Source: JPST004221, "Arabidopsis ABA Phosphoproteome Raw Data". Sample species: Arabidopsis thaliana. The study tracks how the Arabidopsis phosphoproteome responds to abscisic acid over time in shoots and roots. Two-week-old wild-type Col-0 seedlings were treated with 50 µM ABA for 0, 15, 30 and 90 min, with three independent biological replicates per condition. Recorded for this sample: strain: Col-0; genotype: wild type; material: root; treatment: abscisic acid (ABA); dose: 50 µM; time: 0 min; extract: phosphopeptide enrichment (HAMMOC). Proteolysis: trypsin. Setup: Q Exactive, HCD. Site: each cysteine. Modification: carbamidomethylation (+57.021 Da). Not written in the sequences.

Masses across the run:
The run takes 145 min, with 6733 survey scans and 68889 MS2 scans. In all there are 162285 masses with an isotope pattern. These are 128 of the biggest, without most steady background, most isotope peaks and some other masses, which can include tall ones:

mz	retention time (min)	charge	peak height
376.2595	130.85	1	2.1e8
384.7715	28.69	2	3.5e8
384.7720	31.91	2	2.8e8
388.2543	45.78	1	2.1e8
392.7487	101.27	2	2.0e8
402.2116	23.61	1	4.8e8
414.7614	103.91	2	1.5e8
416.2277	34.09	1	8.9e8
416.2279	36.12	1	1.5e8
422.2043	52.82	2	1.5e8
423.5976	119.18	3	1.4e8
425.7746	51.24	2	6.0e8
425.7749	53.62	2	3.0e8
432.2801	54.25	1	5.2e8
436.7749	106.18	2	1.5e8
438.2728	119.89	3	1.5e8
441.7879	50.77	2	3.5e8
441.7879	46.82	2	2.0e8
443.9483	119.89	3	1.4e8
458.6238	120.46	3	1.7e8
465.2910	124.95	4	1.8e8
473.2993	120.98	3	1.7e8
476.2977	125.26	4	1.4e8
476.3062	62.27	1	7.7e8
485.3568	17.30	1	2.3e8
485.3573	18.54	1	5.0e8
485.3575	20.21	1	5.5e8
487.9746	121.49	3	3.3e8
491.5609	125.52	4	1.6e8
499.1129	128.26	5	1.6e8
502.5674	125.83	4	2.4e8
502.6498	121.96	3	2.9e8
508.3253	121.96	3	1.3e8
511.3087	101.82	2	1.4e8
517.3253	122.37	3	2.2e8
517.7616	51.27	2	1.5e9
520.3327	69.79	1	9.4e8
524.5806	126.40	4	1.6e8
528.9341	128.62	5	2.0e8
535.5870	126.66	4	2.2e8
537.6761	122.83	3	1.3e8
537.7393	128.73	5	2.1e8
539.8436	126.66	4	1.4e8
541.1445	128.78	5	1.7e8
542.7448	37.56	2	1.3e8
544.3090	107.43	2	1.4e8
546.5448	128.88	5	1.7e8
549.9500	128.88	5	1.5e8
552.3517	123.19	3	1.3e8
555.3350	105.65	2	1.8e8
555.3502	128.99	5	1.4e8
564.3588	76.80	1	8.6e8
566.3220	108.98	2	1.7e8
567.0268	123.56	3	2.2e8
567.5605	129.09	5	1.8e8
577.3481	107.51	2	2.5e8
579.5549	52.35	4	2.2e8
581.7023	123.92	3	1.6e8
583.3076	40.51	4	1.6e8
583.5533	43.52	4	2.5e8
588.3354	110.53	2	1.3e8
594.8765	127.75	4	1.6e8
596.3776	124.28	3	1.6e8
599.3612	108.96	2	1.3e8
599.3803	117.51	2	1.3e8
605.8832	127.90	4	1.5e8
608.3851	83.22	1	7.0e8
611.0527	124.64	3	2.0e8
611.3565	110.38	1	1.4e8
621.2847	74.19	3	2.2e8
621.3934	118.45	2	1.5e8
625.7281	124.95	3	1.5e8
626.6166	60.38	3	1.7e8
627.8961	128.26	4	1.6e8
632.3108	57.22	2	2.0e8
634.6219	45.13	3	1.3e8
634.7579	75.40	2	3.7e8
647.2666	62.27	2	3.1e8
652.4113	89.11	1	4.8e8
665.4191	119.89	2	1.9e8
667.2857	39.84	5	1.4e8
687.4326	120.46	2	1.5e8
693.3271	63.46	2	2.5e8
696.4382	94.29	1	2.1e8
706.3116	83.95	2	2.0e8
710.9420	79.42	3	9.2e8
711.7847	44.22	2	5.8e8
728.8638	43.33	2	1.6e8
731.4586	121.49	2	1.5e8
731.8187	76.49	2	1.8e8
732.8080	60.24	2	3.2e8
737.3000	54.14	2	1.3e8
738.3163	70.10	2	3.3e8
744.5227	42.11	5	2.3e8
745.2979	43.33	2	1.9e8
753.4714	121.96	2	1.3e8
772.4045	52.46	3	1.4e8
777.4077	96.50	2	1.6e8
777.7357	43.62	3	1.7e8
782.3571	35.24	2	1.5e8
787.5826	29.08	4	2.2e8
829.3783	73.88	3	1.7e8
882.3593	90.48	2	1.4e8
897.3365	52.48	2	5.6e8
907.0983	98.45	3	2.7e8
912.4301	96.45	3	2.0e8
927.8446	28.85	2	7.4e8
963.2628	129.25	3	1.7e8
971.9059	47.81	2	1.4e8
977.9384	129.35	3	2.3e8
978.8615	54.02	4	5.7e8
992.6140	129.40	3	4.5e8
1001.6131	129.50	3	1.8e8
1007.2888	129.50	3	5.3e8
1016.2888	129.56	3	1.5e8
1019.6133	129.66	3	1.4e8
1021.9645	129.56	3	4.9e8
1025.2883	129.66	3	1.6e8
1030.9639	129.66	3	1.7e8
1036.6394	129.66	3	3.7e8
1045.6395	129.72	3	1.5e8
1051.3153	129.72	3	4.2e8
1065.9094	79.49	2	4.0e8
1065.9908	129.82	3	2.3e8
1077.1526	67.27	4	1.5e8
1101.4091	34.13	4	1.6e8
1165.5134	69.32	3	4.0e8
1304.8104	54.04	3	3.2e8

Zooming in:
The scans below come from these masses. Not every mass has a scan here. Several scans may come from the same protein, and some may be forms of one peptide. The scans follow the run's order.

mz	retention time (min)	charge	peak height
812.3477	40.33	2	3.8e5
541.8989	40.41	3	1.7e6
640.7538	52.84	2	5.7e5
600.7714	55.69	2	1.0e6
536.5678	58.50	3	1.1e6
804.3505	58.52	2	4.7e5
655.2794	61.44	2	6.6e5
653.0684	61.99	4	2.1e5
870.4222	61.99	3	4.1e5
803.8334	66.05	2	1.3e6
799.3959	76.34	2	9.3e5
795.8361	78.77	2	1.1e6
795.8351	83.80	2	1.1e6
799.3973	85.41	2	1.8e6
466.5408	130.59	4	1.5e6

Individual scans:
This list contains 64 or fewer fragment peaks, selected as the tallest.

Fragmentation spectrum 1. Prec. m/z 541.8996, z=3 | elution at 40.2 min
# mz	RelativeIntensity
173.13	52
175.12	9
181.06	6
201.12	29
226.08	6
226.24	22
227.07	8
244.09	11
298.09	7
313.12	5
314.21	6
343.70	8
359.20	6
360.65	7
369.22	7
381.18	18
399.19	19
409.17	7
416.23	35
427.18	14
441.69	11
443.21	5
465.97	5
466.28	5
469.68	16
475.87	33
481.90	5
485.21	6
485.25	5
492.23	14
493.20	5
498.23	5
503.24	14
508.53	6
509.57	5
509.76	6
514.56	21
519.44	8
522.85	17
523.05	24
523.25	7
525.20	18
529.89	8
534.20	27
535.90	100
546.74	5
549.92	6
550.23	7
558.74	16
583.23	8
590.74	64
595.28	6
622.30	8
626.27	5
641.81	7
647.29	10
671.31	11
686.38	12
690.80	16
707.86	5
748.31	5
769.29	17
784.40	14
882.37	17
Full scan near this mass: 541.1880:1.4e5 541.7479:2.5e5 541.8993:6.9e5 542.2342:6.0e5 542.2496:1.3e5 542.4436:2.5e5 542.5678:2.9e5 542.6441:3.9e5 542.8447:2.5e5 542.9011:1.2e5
Match: QDSILEM(+15.99)AHS(+79.97)PGSR (99%)
Ions assigned: y1 at 175.12, y4 at 416.23, y5 at 583.23, y6++ at 360.65, y8++ at 469.68, y9++ at 534.20, y10++ at 590.74, y11++ at 647.29, y12++ at 690.80, y13++ at 748.31, b2 at 244.09, y5-H3PO4 at 485.25, y6-H3PO4 at 622.30, y9-H2O++ at 525.20, y10-CH4SO++ at 558.74, y12-H3PO4++ at 641.81, b2-H2O at 226.08, b2-NH3 at 227.07, b3-H2O at 313.12, b4-NH3 at 427.18, precursor-H2O+++ at 535.90, int SI-CO at 173.13, int SI at 201.12, int SIL at 314.21

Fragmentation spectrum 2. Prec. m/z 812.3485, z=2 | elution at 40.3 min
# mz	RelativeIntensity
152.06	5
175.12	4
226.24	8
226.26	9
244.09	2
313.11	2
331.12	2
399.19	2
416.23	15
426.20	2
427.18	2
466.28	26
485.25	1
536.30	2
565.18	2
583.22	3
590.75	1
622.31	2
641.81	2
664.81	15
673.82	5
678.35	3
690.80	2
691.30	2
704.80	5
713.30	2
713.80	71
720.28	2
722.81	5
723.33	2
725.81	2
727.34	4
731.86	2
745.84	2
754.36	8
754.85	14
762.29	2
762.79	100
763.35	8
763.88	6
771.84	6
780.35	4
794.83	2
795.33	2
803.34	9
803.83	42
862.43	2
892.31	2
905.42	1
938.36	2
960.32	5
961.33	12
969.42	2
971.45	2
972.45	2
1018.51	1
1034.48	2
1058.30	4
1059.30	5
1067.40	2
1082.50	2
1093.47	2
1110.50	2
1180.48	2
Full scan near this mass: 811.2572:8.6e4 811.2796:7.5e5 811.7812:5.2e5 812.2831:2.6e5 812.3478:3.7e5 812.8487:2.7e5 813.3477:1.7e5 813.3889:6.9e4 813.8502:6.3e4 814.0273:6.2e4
The same neutral mass as scan 1, in a different charge state and at about the same time. The peaks in common include that scan's b2, y1, y4, y5, y10++ and y12++.
Match: QDSILEM(+15.99)AHS(+79.97)PGSR (99%)
Ions assigned: y1 at 175.12, y4 at 416.23, y5 at 583.22, y6 at 720.28, y8 at 938.36, y9 at 1067.40, y10 at 1180.48, y10++ at 590.75, y12++ at 690.80, b2 at 244.09, b3 at 331.12, y5-H3PO4 at 485.25, y6-H3PO4 at 622.31, y9-H3PO4 at 969.42, y10-H3PO4 at 1082.50, y12-H3PO4++ at 641.81, b3-H2O at 313.11, b4-H2O at 426.20, b4-NH3 at 427.18, b10-H3PO4 at 1110.50, precursor-H3PO4++ at 763.35, precursor-CH4SO++ at 780.35, precursor-H2O++ at 803.34, precursor-NH3++ at 803.83, y12++ isotope at 691.30

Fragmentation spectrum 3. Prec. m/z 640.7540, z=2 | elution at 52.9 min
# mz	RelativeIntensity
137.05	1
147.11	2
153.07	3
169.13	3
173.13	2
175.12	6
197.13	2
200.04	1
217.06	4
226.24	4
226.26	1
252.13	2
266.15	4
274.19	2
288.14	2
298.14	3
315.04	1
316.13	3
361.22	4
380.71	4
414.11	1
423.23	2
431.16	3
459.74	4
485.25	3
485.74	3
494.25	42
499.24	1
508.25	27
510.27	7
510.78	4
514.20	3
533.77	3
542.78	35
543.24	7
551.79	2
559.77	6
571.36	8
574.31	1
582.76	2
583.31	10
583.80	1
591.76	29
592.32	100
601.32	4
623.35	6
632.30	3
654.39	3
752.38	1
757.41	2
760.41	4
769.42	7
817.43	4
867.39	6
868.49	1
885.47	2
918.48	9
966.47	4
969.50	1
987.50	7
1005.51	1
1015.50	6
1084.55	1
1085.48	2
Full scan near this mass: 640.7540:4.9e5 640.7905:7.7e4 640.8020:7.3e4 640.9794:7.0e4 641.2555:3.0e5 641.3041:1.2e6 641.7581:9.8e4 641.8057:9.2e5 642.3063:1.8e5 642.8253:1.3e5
Match: S(+79.97)M(+15.99)VDT(+79.97)PLSVR (99%)
Ions assigned: y1 at 175.12, y2 at 274.19, y3 at 361.22, y5 at 571.36, y6 at 752.38, y7 at 867.39, y8 at 966.47, b2 at 315.04, b3 at 414.11, y6-H3PO4 at 654.39, y7-H3PO4 at 769.42, y8-H3PO4 at 868.49, b2-H3PO4 at 217.06, b3-H3PO4 at 316.13, b4-H3PO4 at 431.16, precursor-H3PO4++ at 591.76

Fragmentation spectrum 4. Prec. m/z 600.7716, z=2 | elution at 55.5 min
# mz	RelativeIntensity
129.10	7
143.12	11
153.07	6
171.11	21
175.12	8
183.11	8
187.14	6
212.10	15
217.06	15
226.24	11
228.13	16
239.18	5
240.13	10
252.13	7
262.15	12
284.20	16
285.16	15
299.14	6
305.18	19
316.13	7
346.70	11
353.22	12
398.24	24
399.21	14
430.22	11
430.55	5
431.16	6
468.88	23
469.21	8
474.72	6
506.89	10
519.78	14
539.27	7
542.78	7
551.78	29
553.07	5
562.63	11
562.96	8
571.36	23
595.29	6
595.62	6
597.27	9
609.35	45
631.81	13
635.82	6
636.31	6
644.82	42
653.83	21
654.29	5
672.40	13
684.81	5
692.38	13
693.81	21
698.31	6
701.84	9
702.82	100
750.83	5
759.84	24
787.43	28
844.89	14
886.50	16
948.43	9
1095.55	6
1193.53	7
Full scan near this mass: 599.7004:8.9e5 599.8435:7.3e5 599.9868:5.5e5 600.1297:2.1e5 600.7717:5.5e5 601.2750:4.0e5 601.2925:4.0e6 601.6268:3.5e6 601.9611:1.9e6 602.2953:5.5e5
Against scan 3, this peptide measures about 79.96 Da lighter. The peaks in common include scan 3's y1 and y5. Moved by the same mass: scan 3's y6 to 672.40, y7 to 787.43, y8 to 886.50.
Match: S(+79.97)M(+15.99)VDTPLSVR (99%)
Ions assigned: y1 at 175.12, y5 at 571.36, y6 at 672.40, y7 at 787.43, y8 at 886.50, b2-H3PO4 at 217.06, b3-H3PO4 at 316.13, b4-H3PO4 at 431.16, precursor-H3PO4++ at 551.78

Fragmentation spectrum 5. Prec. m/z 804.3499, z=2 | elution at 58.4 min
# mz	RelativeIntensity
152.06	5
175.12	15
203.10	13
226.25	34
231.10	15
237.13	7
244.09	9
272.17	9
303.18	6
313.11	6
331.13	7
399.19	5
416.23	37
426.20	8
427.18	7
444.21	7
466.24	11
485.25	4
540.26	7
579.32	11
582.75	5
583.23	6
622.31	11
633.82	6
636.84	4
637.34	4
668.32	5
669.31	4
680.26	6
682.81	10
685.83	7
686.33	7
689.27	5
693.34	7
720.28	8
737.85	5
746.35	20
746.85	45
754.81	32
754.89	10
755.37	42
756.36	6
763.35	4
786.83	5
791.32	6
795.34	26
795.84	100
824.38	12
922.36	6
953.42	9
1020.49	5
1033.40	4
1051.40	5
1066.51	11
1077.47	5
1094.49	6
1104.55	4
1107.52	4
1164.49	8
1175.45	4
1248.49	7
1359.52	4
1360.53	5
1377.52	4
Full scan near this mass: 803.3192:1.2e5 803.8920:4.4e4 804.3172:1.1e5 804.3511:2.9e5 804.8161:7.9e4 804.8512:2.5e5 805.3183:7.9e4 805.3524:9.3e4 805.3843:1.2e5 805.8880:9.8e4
Against scan 1, the neutral mass is about 15.99 Da lighter. Recurring here: scan 1's b2, y1, y4 and y5. Shifted by that mass, divided by the ion's charge: scan 1's y10++ to 582.75, y12++ to 682.81.
Match: QDSILEMAHS(+79.97)PGSR (99%)
Ions assigned: y1 at 175.12, y4 at 416.23, y5 at 583.23, y6 at 720.28, y7 at 791.32, y8 at 922.36, y9 at 1051.40, y10 at 1164.49, y10++ at 582.75, y12++ at 682.81, b2 at 244.09, b3 at 331.13, b4 at 444.21, b6 at 686.33, y5-H3PO4 at 485.25, y6-H3PO4 at 622.31, y7-H3PO4 at 693.34, y8-H3PO4 at 824.38, y9-H3PO4 at 953.42, y9-H2O at 1033.40, y10-H3PO4 at 1066.51, y12-H3PO4++ at 633.82, b3-H2O at 313.11, b4-H2O at 426.20, b4-NH3 at 427.18, b5-NH3 at 540.26, b6-NH3 at 669.31, b10-H3PO4 at 1094.49, b10-NH3 at 1175.45, precursor-H3PO4++ at 755.37, precursor-H2O++ at 795.34, precursor-NH3++ at 795.84

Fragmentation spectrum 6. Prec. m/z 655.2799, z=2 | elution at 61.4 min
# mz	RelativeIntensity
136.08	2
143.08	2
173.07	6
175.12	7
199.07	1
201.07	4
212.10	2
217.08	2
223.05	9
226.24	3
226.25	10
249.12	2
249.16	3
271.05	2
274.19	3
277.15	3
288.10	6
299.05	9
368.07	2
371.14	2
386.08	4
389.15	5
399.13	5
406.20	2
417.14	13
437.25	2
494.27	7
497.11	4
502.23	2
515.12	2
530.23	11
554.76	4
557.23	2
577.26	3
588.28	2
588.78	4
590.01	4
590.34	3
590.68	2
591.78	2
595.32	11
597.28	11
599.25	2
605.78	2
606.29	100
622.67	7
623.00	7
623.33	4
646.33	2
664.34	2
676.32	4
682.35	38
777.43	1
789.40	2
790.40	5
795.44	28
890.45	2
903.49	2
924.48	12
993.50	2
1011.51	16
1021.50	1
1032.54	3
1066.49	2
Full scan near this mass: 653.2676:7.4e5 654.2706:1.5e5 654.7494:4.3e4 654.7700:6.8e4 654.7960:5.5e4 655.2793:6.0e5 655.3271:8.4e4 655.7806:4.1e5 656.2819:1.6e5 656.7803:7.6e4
Match: S(+79.97)MSELSTGYVR (99%)
Ions assigned: y1 at 175.12, y2 at 274.19, y3 at 437.25, y4 at 494.27, y5 at 595.32, y6 at 682.35, y7 at 795.44, y8 at 924.48, y9 at 1011.51, b2 at 299.05, b3 at 386.08, b4 at 515.12, y6-H2O at 664.34, y7-H2O at 777.43, y9-H2O at 993.50, b2-H3PO4 at 201.07, b3-H3PO4 at 288.10, b3-H2O at 368.07, b4-H3PO4 at 417.14, b4-H2O at 497.11, b5-H3PO4 at 530.23, a2 at 271.05, precursor-H3PO4++ at 606.29, int SE-H2O at 199.07, int SE at 217.08, Imm-Y at 136.08

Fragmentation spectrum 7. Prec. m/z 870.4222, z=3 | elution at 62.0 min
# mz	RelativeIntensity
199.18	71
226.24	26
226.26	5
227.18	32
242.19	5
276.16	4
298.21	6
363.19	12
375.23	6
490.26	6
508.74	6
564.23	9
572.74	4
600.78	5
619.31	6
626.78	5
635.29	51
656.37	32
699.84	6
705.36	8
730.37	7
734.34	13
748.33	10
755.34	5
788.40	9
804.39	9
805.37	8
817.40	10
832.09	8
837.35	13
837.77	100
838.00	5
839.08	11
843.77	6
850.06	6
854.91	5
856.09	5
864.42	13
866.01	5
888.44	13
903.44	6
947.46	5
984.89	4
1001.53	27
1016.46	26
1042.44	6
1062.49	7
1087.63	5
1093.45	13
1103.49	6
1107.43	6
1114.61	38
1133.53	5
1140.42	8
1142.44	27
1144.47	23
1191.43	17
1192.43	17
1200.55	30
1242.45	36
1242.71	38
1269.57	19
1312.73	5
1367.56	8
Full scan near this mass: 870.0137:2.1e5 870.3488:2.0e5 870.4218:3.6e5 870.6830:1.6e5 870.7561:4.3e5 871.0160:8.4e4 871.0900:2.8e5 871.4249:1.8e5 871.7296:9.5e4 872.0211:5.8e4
Match: TRETLESALLKS(+79.97)PSPDNNNVSEK (99%)
Ions assigned: y2 at 276.16, y3 at 363.19, y7 at 804.39, y9 at 1016.46, y9++ at 508.74, y10 at 1103.49, y11 at 1200.55, y11++ at 600.78, y12 at 1367.56, y13++ at 748.33, b6 at 730.37, b7 at 817.40, b8 at 888.44, b9 at 1001.53, b10 at 1114.61, b11 at 1242.71, b12++ at 705.36, b16++ at 903.44, y12-H3PO4 at 1269.57, y12-H3PO4++ at 635.29, b12-H3PO4++ at 656.37, b14-H2O++ at 788.40, precursor-H3PO4+++ at 837.77, precursor-H2O+++ at 864.42, int LL-CO at 199.18, int LL at 227.18, int LK at 242.19, int ALL at 298.21

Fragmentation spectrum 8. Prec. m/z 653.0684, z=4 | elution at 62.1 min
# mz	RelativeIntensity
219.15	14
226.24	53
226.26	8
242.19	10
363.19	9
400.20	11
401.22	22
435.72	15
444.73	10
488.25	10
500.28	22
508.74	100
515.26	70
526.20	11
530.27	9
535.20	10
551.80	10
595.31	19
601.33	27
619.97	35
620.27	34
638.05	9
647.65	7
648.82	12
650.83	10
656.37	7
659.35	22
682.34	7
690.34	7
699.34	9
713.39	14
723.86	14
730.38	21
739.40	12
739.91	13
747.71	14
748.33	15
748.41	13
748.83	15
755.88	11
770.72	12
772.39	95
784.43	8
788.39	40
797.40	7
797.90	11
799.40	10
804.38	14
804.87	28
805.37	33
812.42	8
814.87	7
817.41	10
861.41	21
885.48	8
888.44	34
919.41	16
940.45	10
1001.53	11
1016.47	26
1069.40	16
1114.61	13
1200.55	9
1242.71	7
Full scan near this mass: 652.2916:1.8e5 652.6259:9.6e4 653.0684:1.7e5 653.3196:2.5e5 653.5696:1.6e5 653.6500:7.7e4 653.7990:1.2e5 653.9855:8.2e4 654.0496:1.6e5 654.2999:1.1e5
The same neutral mass as scan 7, in a different charge state and at about the same time. The peaks in common include scan 7's b10, b11, y3, y7, y9, y9++, y11 and y13++.
Match: TRETLESALLKS(+79.97)PSPDNNNVSEK (98%)
Ions assigned: y3 at 363.19, y6 at 690.34, y7 at 804.38, y8 at 919.41, y9 at 1016.47, y9++ at 508.74, y11 at 1200.55, y13++ at 748.33, y14++ at 804.87, y15++ at 861.41, y17++ at 940.45, b4 at 488.25, b5 at 601.33, b6 at 730.38, b7 at 817.41, b8 at 888.44, b8++ at 444.73, b9 at 1001.53, b10 at 1114.61, b11 at 1242.71, b14++ at 797.40, y13-H3PO4++ at 699.34, y14-H3PO4++ at 755.88, y15-H3PO4++ at 812.42, b7-H2O at 799.40, b7-H2O++ at 400.20, b8-H2O++ at 435.72, b12-H3PO4++ at 656.37, b14-H3PO4++ at 748.41, b14-H2O++ at 788.39, precursor-NH3++++ at 648.82, int LK at 242.19, int RETL at 500.28, y13++ isotope at 748.83, b14++ isotope at 797.90, y14++ isotope at 805.37

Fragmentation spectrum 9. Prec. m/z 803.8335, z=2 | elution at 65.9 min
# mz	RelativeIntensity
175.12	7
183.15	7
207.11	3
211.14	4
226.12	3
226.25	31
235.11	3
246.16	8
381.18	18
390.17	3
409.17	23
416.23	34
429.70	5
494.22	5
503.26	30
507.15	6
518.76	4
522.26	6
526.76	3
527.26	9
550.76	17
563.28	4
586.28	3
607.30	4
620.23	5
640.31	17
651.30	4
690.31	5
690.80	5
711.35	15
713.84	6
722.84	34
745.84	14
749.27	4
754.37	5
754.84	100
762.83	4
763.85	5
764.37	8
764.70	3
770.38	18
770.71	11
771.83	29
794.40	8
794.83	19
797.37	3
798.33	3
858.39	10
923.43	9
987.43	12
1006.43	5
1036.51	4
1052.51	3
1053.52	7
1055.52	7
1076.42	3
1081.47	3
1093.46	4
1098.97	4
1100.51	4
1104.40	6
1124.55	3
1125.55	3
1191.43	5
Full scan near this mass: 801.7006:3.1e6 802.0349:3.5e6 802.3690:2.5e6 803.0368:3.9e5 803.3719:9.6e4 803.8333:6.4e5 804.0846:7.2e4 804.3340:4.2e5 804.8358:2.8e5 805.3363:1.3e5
Compared with scan 1, this peptide measures about 17.02 Da lighter. Shared peaks include that scan's y1, y4 and y12++.
Match: (-17.03)-QDS(+79.97)ILEM(+15.99)AHSPGSR (99%)
Ions assigned: y1 at 175.12, y4 at 416.23, y5 at 503.26, y6 at 640.31, y7 at 711.35, y8 at 858.39, y8++ at 429.70, y9 at 987.43, y9++ at 494.22, y10 at 1100.51, y10++ at 550.76, y11++ at 607.30, y12++ at 690.80, b4 at 507.15, b5 at 620.23, b6 at 749.27, b9 at 1104.40, b10 at 1191.43, y8-CH4SO at 794.40, y9-CH4SO at 923.43, y10-CH4SO at 1036.51, y10-CH4SO++ at 518.76, b4-H3PO4 at 409.17, b5-H3PO4 at 522.26, b6-H3PO4 at 651.30, b7-H3PO4 at 798.33, b9-H3PO4 at 1006.43, b10-H3PO4 at 1093.46, a9 at 1076.42, precursor-H3PO4++ at 754.84, precursor-CH4SO++ at 771.83, precursor-H2O++ at 794.83, int LEM(+15.99) at 390.17

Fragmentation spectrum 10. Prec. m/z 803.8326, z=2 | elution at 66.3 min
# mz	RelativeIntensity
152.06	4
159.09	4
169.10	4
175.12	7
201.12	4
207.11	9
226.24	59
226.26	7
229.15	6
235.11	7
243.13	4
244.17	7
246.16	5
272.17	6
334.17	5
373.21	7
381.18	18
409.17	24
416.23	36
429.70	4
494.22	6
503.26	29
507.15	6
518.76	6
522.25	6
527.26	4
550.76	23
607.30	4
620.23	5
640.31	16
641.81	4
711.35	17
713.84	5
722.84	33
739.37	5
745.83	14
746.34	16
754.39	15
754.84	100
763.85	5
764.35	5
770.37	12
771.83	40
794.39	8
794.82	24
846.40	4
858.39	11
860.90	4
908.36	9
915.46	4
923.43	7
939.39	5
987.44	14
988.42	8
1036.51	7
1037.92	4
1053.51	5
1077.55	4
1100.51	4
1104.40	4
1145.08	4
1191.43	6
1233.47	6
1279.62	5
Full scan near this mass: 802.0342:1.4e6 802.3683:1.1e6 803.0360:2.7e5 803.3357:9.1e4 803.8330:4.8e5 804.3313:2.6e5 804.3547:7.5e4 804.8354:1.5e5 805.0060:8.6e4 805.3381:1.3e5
Same precursor as scan 9 and at about the same time. Recurring here: scan 9's y7, y8, y8++, y9, y9++, y10, y10++ and y11++.
Match: (-17.03)-QDS(+79.97)ILEM(+15.99)AHSPGSR (99%)
Ions assigned: y1 at 175.12, y4 at 416.23, y5 at 503.26, y6 at 640.31, y7 at 711.35, y8 at 858.39, y8++ at 429.70, y9 at 987.44, y9++ at 494.22, y10 at 1100.51, y10++ at 550.76, y11++ at 607.30, b4 at 507.15, b5 at 620.23, b9 at 1104.40, b10 at 1191.43, y8-CH4SO at 794.39, y9-CH4SO at 923.43, y10-CH4SO at 1036.51, y10-CH4SO++ at 518.76, y12-H3PO4++ at 641.81, b4-H3PO4 at 409.17, b5-H3PO4 at 522.25, precursor-H3PO4++ at 754.84, precursor-CH4SO++ at 771.83, precursor-H2O++ at 794.82, int LE at 243.13

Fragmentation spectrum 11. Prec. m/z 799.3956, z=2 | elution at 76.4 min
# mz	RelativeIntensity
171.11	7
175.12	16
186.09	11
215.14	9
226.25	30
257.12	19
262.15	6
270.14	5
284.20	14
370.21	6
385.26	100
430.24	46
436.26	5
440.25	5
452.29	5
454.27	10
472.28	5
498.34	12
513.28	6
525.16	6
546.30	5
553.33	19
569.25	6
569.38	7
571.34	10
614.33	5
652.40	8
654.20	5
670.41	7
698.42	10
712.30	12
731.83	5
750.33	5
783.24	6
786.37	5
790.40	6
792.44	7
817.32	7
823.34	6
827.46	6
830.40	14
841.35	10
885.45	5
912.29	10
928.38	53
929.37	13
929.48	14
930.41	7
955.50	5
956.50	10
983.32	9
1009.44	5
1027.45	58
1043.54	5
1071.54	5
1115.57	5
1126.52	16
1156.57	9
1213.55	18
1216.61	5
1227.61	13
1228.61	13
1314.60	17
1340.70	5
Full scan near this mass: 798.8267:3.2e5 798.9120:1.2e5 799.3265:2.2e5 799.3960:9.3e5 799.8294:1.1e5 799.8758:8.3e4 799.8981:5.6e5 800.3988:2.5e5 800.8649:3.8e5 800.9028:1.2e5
Match: GLITSVVSETT(+79.97)PASR (95%)
Ions assigned: y1 at 175.12, y2 at 262.15, y4 at 430.24, y6 at 712.30, y7 at 841.35, y8 at 928.38, y9 at 1027.45, y10 at 1126.52, y11 at 1213.55, y12 at 1314.60, b2 at 171.11, b3 at 284.20, b5 at 472.28, b6 at 571.34, b7 at 670.41, y5-H3PO4 at 513.28, y6-H3PO4 at 614.33, y7-H2O at 823.34, y8-H3PO4 at 830.40, y9-H2O at 1009.44, y11-H3PO4 at 1115.57, y12-H3PO4 at 1216.61, b5-H2O at 454.27, b6-H2O at 553.33, b7-H2O at 652.40, int IT at 215.14

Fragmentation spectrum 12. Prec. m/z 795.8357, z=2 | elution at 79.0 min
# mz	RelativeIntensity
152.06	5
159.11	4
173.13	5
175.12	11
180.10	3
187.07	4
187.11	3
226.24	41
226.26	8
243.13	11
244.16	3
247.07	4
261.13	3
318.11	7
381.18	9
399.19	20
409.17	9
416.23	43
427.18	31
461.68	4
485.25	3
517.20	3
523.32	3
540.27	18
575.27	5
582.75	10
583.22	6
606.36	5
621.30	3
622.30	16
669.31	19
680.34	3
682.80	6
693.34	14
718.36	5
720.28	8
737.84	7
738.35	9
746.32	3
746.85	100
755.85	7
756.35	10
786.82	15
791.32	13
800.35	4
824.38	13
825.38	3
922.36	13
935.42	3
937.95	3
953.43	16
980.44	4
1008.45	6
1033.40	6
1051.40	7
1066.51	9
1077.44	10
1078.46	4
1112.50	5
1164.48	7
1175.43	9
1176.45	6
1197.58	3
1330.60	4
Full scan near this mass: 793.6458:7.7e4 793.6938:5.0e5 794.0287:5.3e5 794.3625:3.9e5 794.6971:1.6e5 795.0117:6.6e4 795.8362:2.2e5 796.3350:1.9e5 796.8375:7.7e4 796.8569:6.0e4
Relative to scan 9, the neutral mass is about 16.00 Da lighter. The peaks in common include that scan's y1 and y4. Shifted by that mass, divided by the ion's charge: scan 9's y12++ to 682.80.
Match: (-17.03)-QDSILEMAHS(+79.97)PGSR (99%)
Ions assigned: y1 at 175.12, y4 at 416.23, y5 at 583.22, y6 at 720.28, y7 at 791.32, y8 at 922.36, y8++ at 461.68, y9 at 1051.40, y10 at 1164.48, y10++ at 582.75, y12++ at 682.80, b4 at 427.18, b5 at 540.27, b6 at 669.31, b7 at 800.35, b9 at 1008.45, y5-H3PO4 at 485.25, y6-H3PO4 at 622.30, y7-H3PO4 at 693.34, y8-H3PO4 at 824.38, y9-H3PO4 at 953.43, y9-H2O at 1033.40, y9-H2O++ at 517.20, y10-H3PO4 at 1066.51, b4-H2O at 409.17, a4 at 399.19, precursor-H3PO4++ at 746.85, precursor-H2O++ at 786.82, int LE at 243.13

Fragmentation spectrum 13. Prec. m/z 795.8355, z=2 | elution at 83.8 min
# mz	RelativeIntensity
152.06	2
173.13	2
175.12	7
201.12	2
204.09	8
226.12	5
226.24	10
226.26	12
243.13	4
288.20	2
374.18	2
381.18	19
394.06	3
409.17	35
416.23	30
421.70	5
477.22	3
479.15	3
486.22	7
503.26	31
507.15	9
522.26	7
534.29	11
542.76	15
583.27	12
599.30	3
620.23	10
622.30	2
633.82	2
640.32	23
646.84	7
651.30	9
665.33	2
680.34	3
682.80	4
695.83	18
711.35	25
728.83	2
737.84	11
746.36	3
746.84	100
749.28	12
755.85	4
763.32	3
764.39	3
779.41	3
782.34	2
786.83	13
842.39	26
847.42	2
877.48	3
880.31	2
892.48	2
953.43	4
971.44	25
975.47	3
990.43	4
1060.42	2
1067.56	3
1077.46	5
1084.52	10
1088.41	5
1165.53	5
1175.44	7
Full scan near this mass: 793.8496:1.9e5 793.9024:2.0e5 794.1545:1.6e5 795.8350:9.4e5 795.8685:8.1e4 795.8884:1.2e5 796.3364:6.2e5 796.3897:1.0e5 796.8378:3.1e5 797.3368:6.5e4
Same precursor as scan 12, but 5 min later. A modification may sit on another residue here, which would move the fragments between the two sites. Recurring here: scan 12's y1, y4 and y12++.
Match: (-17.03)-QDS(+79.97)ILEMAHSPGSR (99%)
Ions assigned: y1 at 175.12, y4 at 416.23, y5 at 503.26, y6 at 640.32, y7 at 711.35, y8 at 842.39, y8++ at 421.70, y9 at 971.44, y9++ at 486.22, y10 at 1084.52, y10++ at 542.76, y11++ at 599.30, y12++ at 682.80, b3 at 394.06, b4 at 507.15, b5 at 620.23, b6 at 749.28, b7 at 880.31, b9 at 1088.41, b10 at 1175.44, y6-H2O at 622.30, y9-H2O at 953.43, y9-H2O++ at 477.22, y12-H3PO4++ at 633.82, b4-H3PO4 at 409.17, b5-H3PO4 at 522.26, b6-H3PO4 at 651.30, b7-H3PO4 at 782.34, b9-H3PO4 at 990.43, b10-H3PO4 at 1077.46, a4 at 479.15, a9 at 1060.42, precursor-H3PO4++ at 746.84, precursor-H2O++ at 786.83, int LE at 243.13, int LEM at 374.18

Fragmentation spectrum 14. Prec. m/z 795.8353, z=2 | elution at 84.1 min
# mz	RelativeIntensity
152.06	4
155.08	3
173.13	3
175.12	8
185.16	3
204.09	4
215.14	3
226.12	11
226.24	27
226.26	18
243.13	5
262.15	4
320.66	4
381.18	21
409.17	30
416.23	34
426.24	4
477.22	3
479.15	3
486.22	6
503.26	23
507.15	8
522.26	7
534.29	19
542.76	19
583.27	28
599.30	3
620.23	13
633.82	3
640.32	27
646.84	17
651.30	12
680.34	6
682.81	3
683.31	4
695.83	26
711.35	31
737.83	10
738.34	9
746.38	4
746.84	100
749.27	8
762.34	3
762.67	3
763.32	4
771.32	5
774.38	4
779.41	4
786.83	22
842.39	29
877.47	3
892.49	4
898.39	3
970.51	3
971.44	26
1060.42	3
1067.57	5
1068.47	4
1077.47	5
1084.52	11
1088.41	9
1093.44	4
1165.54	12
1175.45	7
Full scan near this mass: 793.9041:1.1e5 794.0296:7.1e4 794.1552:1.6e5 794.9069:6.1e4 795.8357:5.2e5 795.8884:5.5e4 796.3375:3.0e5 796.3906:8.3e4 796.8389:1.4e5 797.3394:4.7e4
The same precursor as scan 13 and at about the same time. The peaks in common include scan 13's y7, y8, y9, y9++, y10, y10++, y11++ and y12++.
Match: (-17.03)-QDS(+79.97)ILEMAHSPGSR (99%)
Ions assigned: y1 at 175.12, y2 at 262.15, y4 at 416.23, y5 at 503.26, y6 at 640.32, y7 at 711.35, y8 at 842.39, y9 at 971.44, y9++ at 486.22, y10 at 1084.52, y10++ at 542.76, y11++ at 599.30, y12++ at 682.81, b4 at 507.15, b5 at 620.23, b6 at 749.27, b9 at 1088.41, b10 at 1175.45, y9-H2O++ at 477.22, y12-H3PO4++ at 633.82, b4-H3PO4 at 409.17, b5-H3PO4 at 522.26, b6-H3PO4 at 651.30, b10-H3PO4 at 1077.47, a4 at 479.15, a9 at 1060.42, precursor-H3PO4++ at 746.84, precursor-H2O++ at 786.83, int PG at 155.08, int LE-CO at 215.14, int LE at 243.13, y12++ isotope at 683.31

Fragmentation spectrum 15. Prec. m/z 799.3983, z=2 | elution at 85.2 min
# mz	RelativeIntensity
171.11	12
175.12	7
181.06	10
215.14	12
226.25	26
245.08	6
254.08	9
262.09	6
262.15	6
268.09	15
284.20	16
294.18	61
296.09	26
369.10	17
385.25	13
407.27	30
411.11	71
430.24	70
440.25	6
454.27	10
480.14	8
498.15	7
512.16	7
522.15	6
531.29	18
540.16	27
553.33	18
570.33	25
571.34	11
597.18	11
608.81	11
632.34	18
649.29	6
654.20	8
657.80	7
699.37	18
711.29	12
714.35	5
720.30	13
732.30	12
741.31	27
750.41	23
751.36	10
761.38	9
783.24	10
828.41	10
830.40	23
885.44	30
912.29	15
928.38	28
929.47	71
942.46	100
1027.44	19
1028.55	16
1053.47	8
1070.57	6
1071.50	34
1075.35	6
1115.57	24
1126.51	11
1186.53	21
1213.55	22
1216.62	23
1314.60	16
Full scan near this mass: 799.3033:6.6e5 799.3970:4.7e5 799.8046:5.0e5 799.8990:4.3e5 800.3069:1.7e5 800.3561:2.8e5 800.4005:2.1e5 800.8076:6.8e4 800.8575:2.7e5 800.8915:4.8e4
The same precursor as scan 11, but 9 min later. A modification may sit on another residue here, which would move the fragments between the two sites. Shared peaks include scan 11's y1, y2, y4, y8, y9, y10, y11 and y12.
Match: GLITSVVS(+79.97)ETTPASR (99%)
Ions assigned: y1 at 175.12, y2 at 262.15, y4 at 430.24, y5 at 531.29, y6 at 632.34, y7 at 761.38, y8 at 928.38, y9 at 1027.44, y10 at 1126.51, y11 at 1213.55, y12 at 1314.60, y12++ at 657.80, y13++ at 714.35, b2 at 171.11, b3 at 284.20, b4 at 385.25, b6 at 571.34, y8-H3PO4 at 830.40, y9-H3PO4 at 929.47, y10-H3PO4 at 1028.55, y11-H3PO4 at 1115.57, y12-H3PO4 at 1216.62, y12-H3PO4++ at 608.81, y12-NH3++ at 649.29, b5-H2O at 454.27, b6-H2O at 553.33, b11-H3PO4 at 1070.57, precursor-H3PO4++ at 750.41, int IT at 215.14

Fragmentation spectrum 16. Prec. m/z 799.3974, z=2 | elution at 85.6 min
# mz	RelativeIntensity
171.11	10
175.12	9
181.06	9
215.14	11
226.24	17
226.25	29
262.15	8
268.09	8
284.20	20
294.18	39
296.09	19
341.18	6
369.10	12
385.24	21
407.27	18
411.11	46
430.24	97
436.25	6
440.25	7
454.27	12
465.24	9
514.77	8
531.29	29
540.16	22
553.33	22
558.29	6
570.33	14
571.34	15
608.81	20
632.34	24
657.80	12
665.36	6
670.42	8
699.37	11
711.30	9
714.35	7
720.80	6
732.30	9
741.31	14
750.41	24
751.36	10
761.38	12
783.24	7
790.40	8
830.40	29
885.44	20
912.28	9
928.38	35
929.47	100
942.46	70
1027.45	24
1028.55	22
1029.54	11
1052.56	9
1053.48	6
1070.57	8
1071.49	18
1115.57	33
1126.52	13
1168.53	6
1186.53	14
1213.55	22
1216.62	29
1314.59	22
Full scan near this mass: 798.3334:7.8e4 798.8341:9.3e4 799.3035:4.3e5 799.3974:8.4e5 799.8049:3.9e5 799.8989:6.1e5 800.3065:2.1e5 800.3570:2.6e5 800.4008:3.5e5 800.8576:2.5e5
Same precursor as scan 15 and at about the same time. The peaks in common include scan 15's y7, y8, y9, y10, y11, y12, y12++ and y13++.
Match: GLITSVVS(+79.97)ETTPASR (99%)
Ions assigned: y1 at 175.12, y2 at 262.15, y4 at 430.24, y5 at 531.29, y6 at 632.34, y7 at 761.38, y8 at 928.38, y9 at 1027.45, y10 at 1126.52, y11 at 1213.55, y12 at 1314.59, y12++ at 657.80, y13++ at 714.35, b2 at 171.11, b3 at 284.20, b4 at 385.24, b6 at 571.34, b7 at 670.42, y8-H3PO4 at 830.40, y9-H3PO4 at 929.47, y9-H3PO4++ at 465.24, y10-H3PO4++ at 514.77, y11-H3PO4 at 1115.57, y11-H3PO4++ at 558.29, y12-H3PO4 at 1216.62, y12-H3PO4++ at 608.81, y13-H3PO4++ at 665.36, b5-H2O at 454.27, b6-H2O at 553.33, b11-H3PO4 at 1070.57, precursor-H3PO4++ at 750.41, precursor-H2O++ at 790.40, int IT at 215.14

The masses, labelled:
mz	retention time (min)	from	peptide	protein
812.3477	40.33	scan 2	QDSILEM(+15.99)AHS(+79.97)PGSR	CINV2
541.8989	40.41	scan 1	QDSILEM(+15.99)AHS(+79.97)PGSR	CINV2
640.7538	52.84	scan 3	S(+79.97)M(+15.99)VDT(+79.97)PLSVR	CINV2
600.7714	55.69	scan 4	S(+79.97)M(+15.99)VDTPLSVR	CINV2
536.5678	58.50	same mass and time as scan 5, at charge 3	QDSILEMAHS(+79.97)PGSR	CINV2
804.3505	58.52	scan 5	QDSILEMAHS(+79.97)PGSR	CINV2
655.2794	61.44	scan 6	S(+79.97)MSELSTGYVR	CINV2
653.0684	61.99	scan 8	TRETLESALLKS(+79.97)PSPDNNNVSEK	IQD32
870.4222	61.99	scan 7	TRETLESALLKS(+79.97)PSPDNNNVSEK	IQD32
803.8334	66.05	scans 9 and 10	(-17.03)-QDS(+79.97)ILEM(+15.99)AHSPGSR	CINV2
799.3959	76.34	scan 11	GLITSVVSETT(+79.97)PASR	IQD32
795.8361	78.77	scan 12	(-17.03)-QDSILEMAHS(+79.97)PGSR	CINV2
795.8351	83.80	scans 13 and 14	(-17.03)-QDS(+79.97)ILEMAHSPGSR	CINV2
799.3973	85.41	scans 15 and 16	GLITSVVS(+79.97)ETTPASR	IQD32
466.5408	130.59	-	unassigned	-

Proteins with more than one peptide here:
- Scans 1, 2, 3, 4, 5, 6, 9, 10, 12, 13 and 14: 3 peptides of Alkaline/neutral invertase CINV2 (CINV2, Q67XD9). These scans cover residues 50-84 of its 558 residues.
- Scans 7, 8, 11, 15 and 16: 2 peptides of Protein IQ-DOMAIN 32 (IQD32, Q9FXI5). These scans cover residues 52-89 of its 794 residues.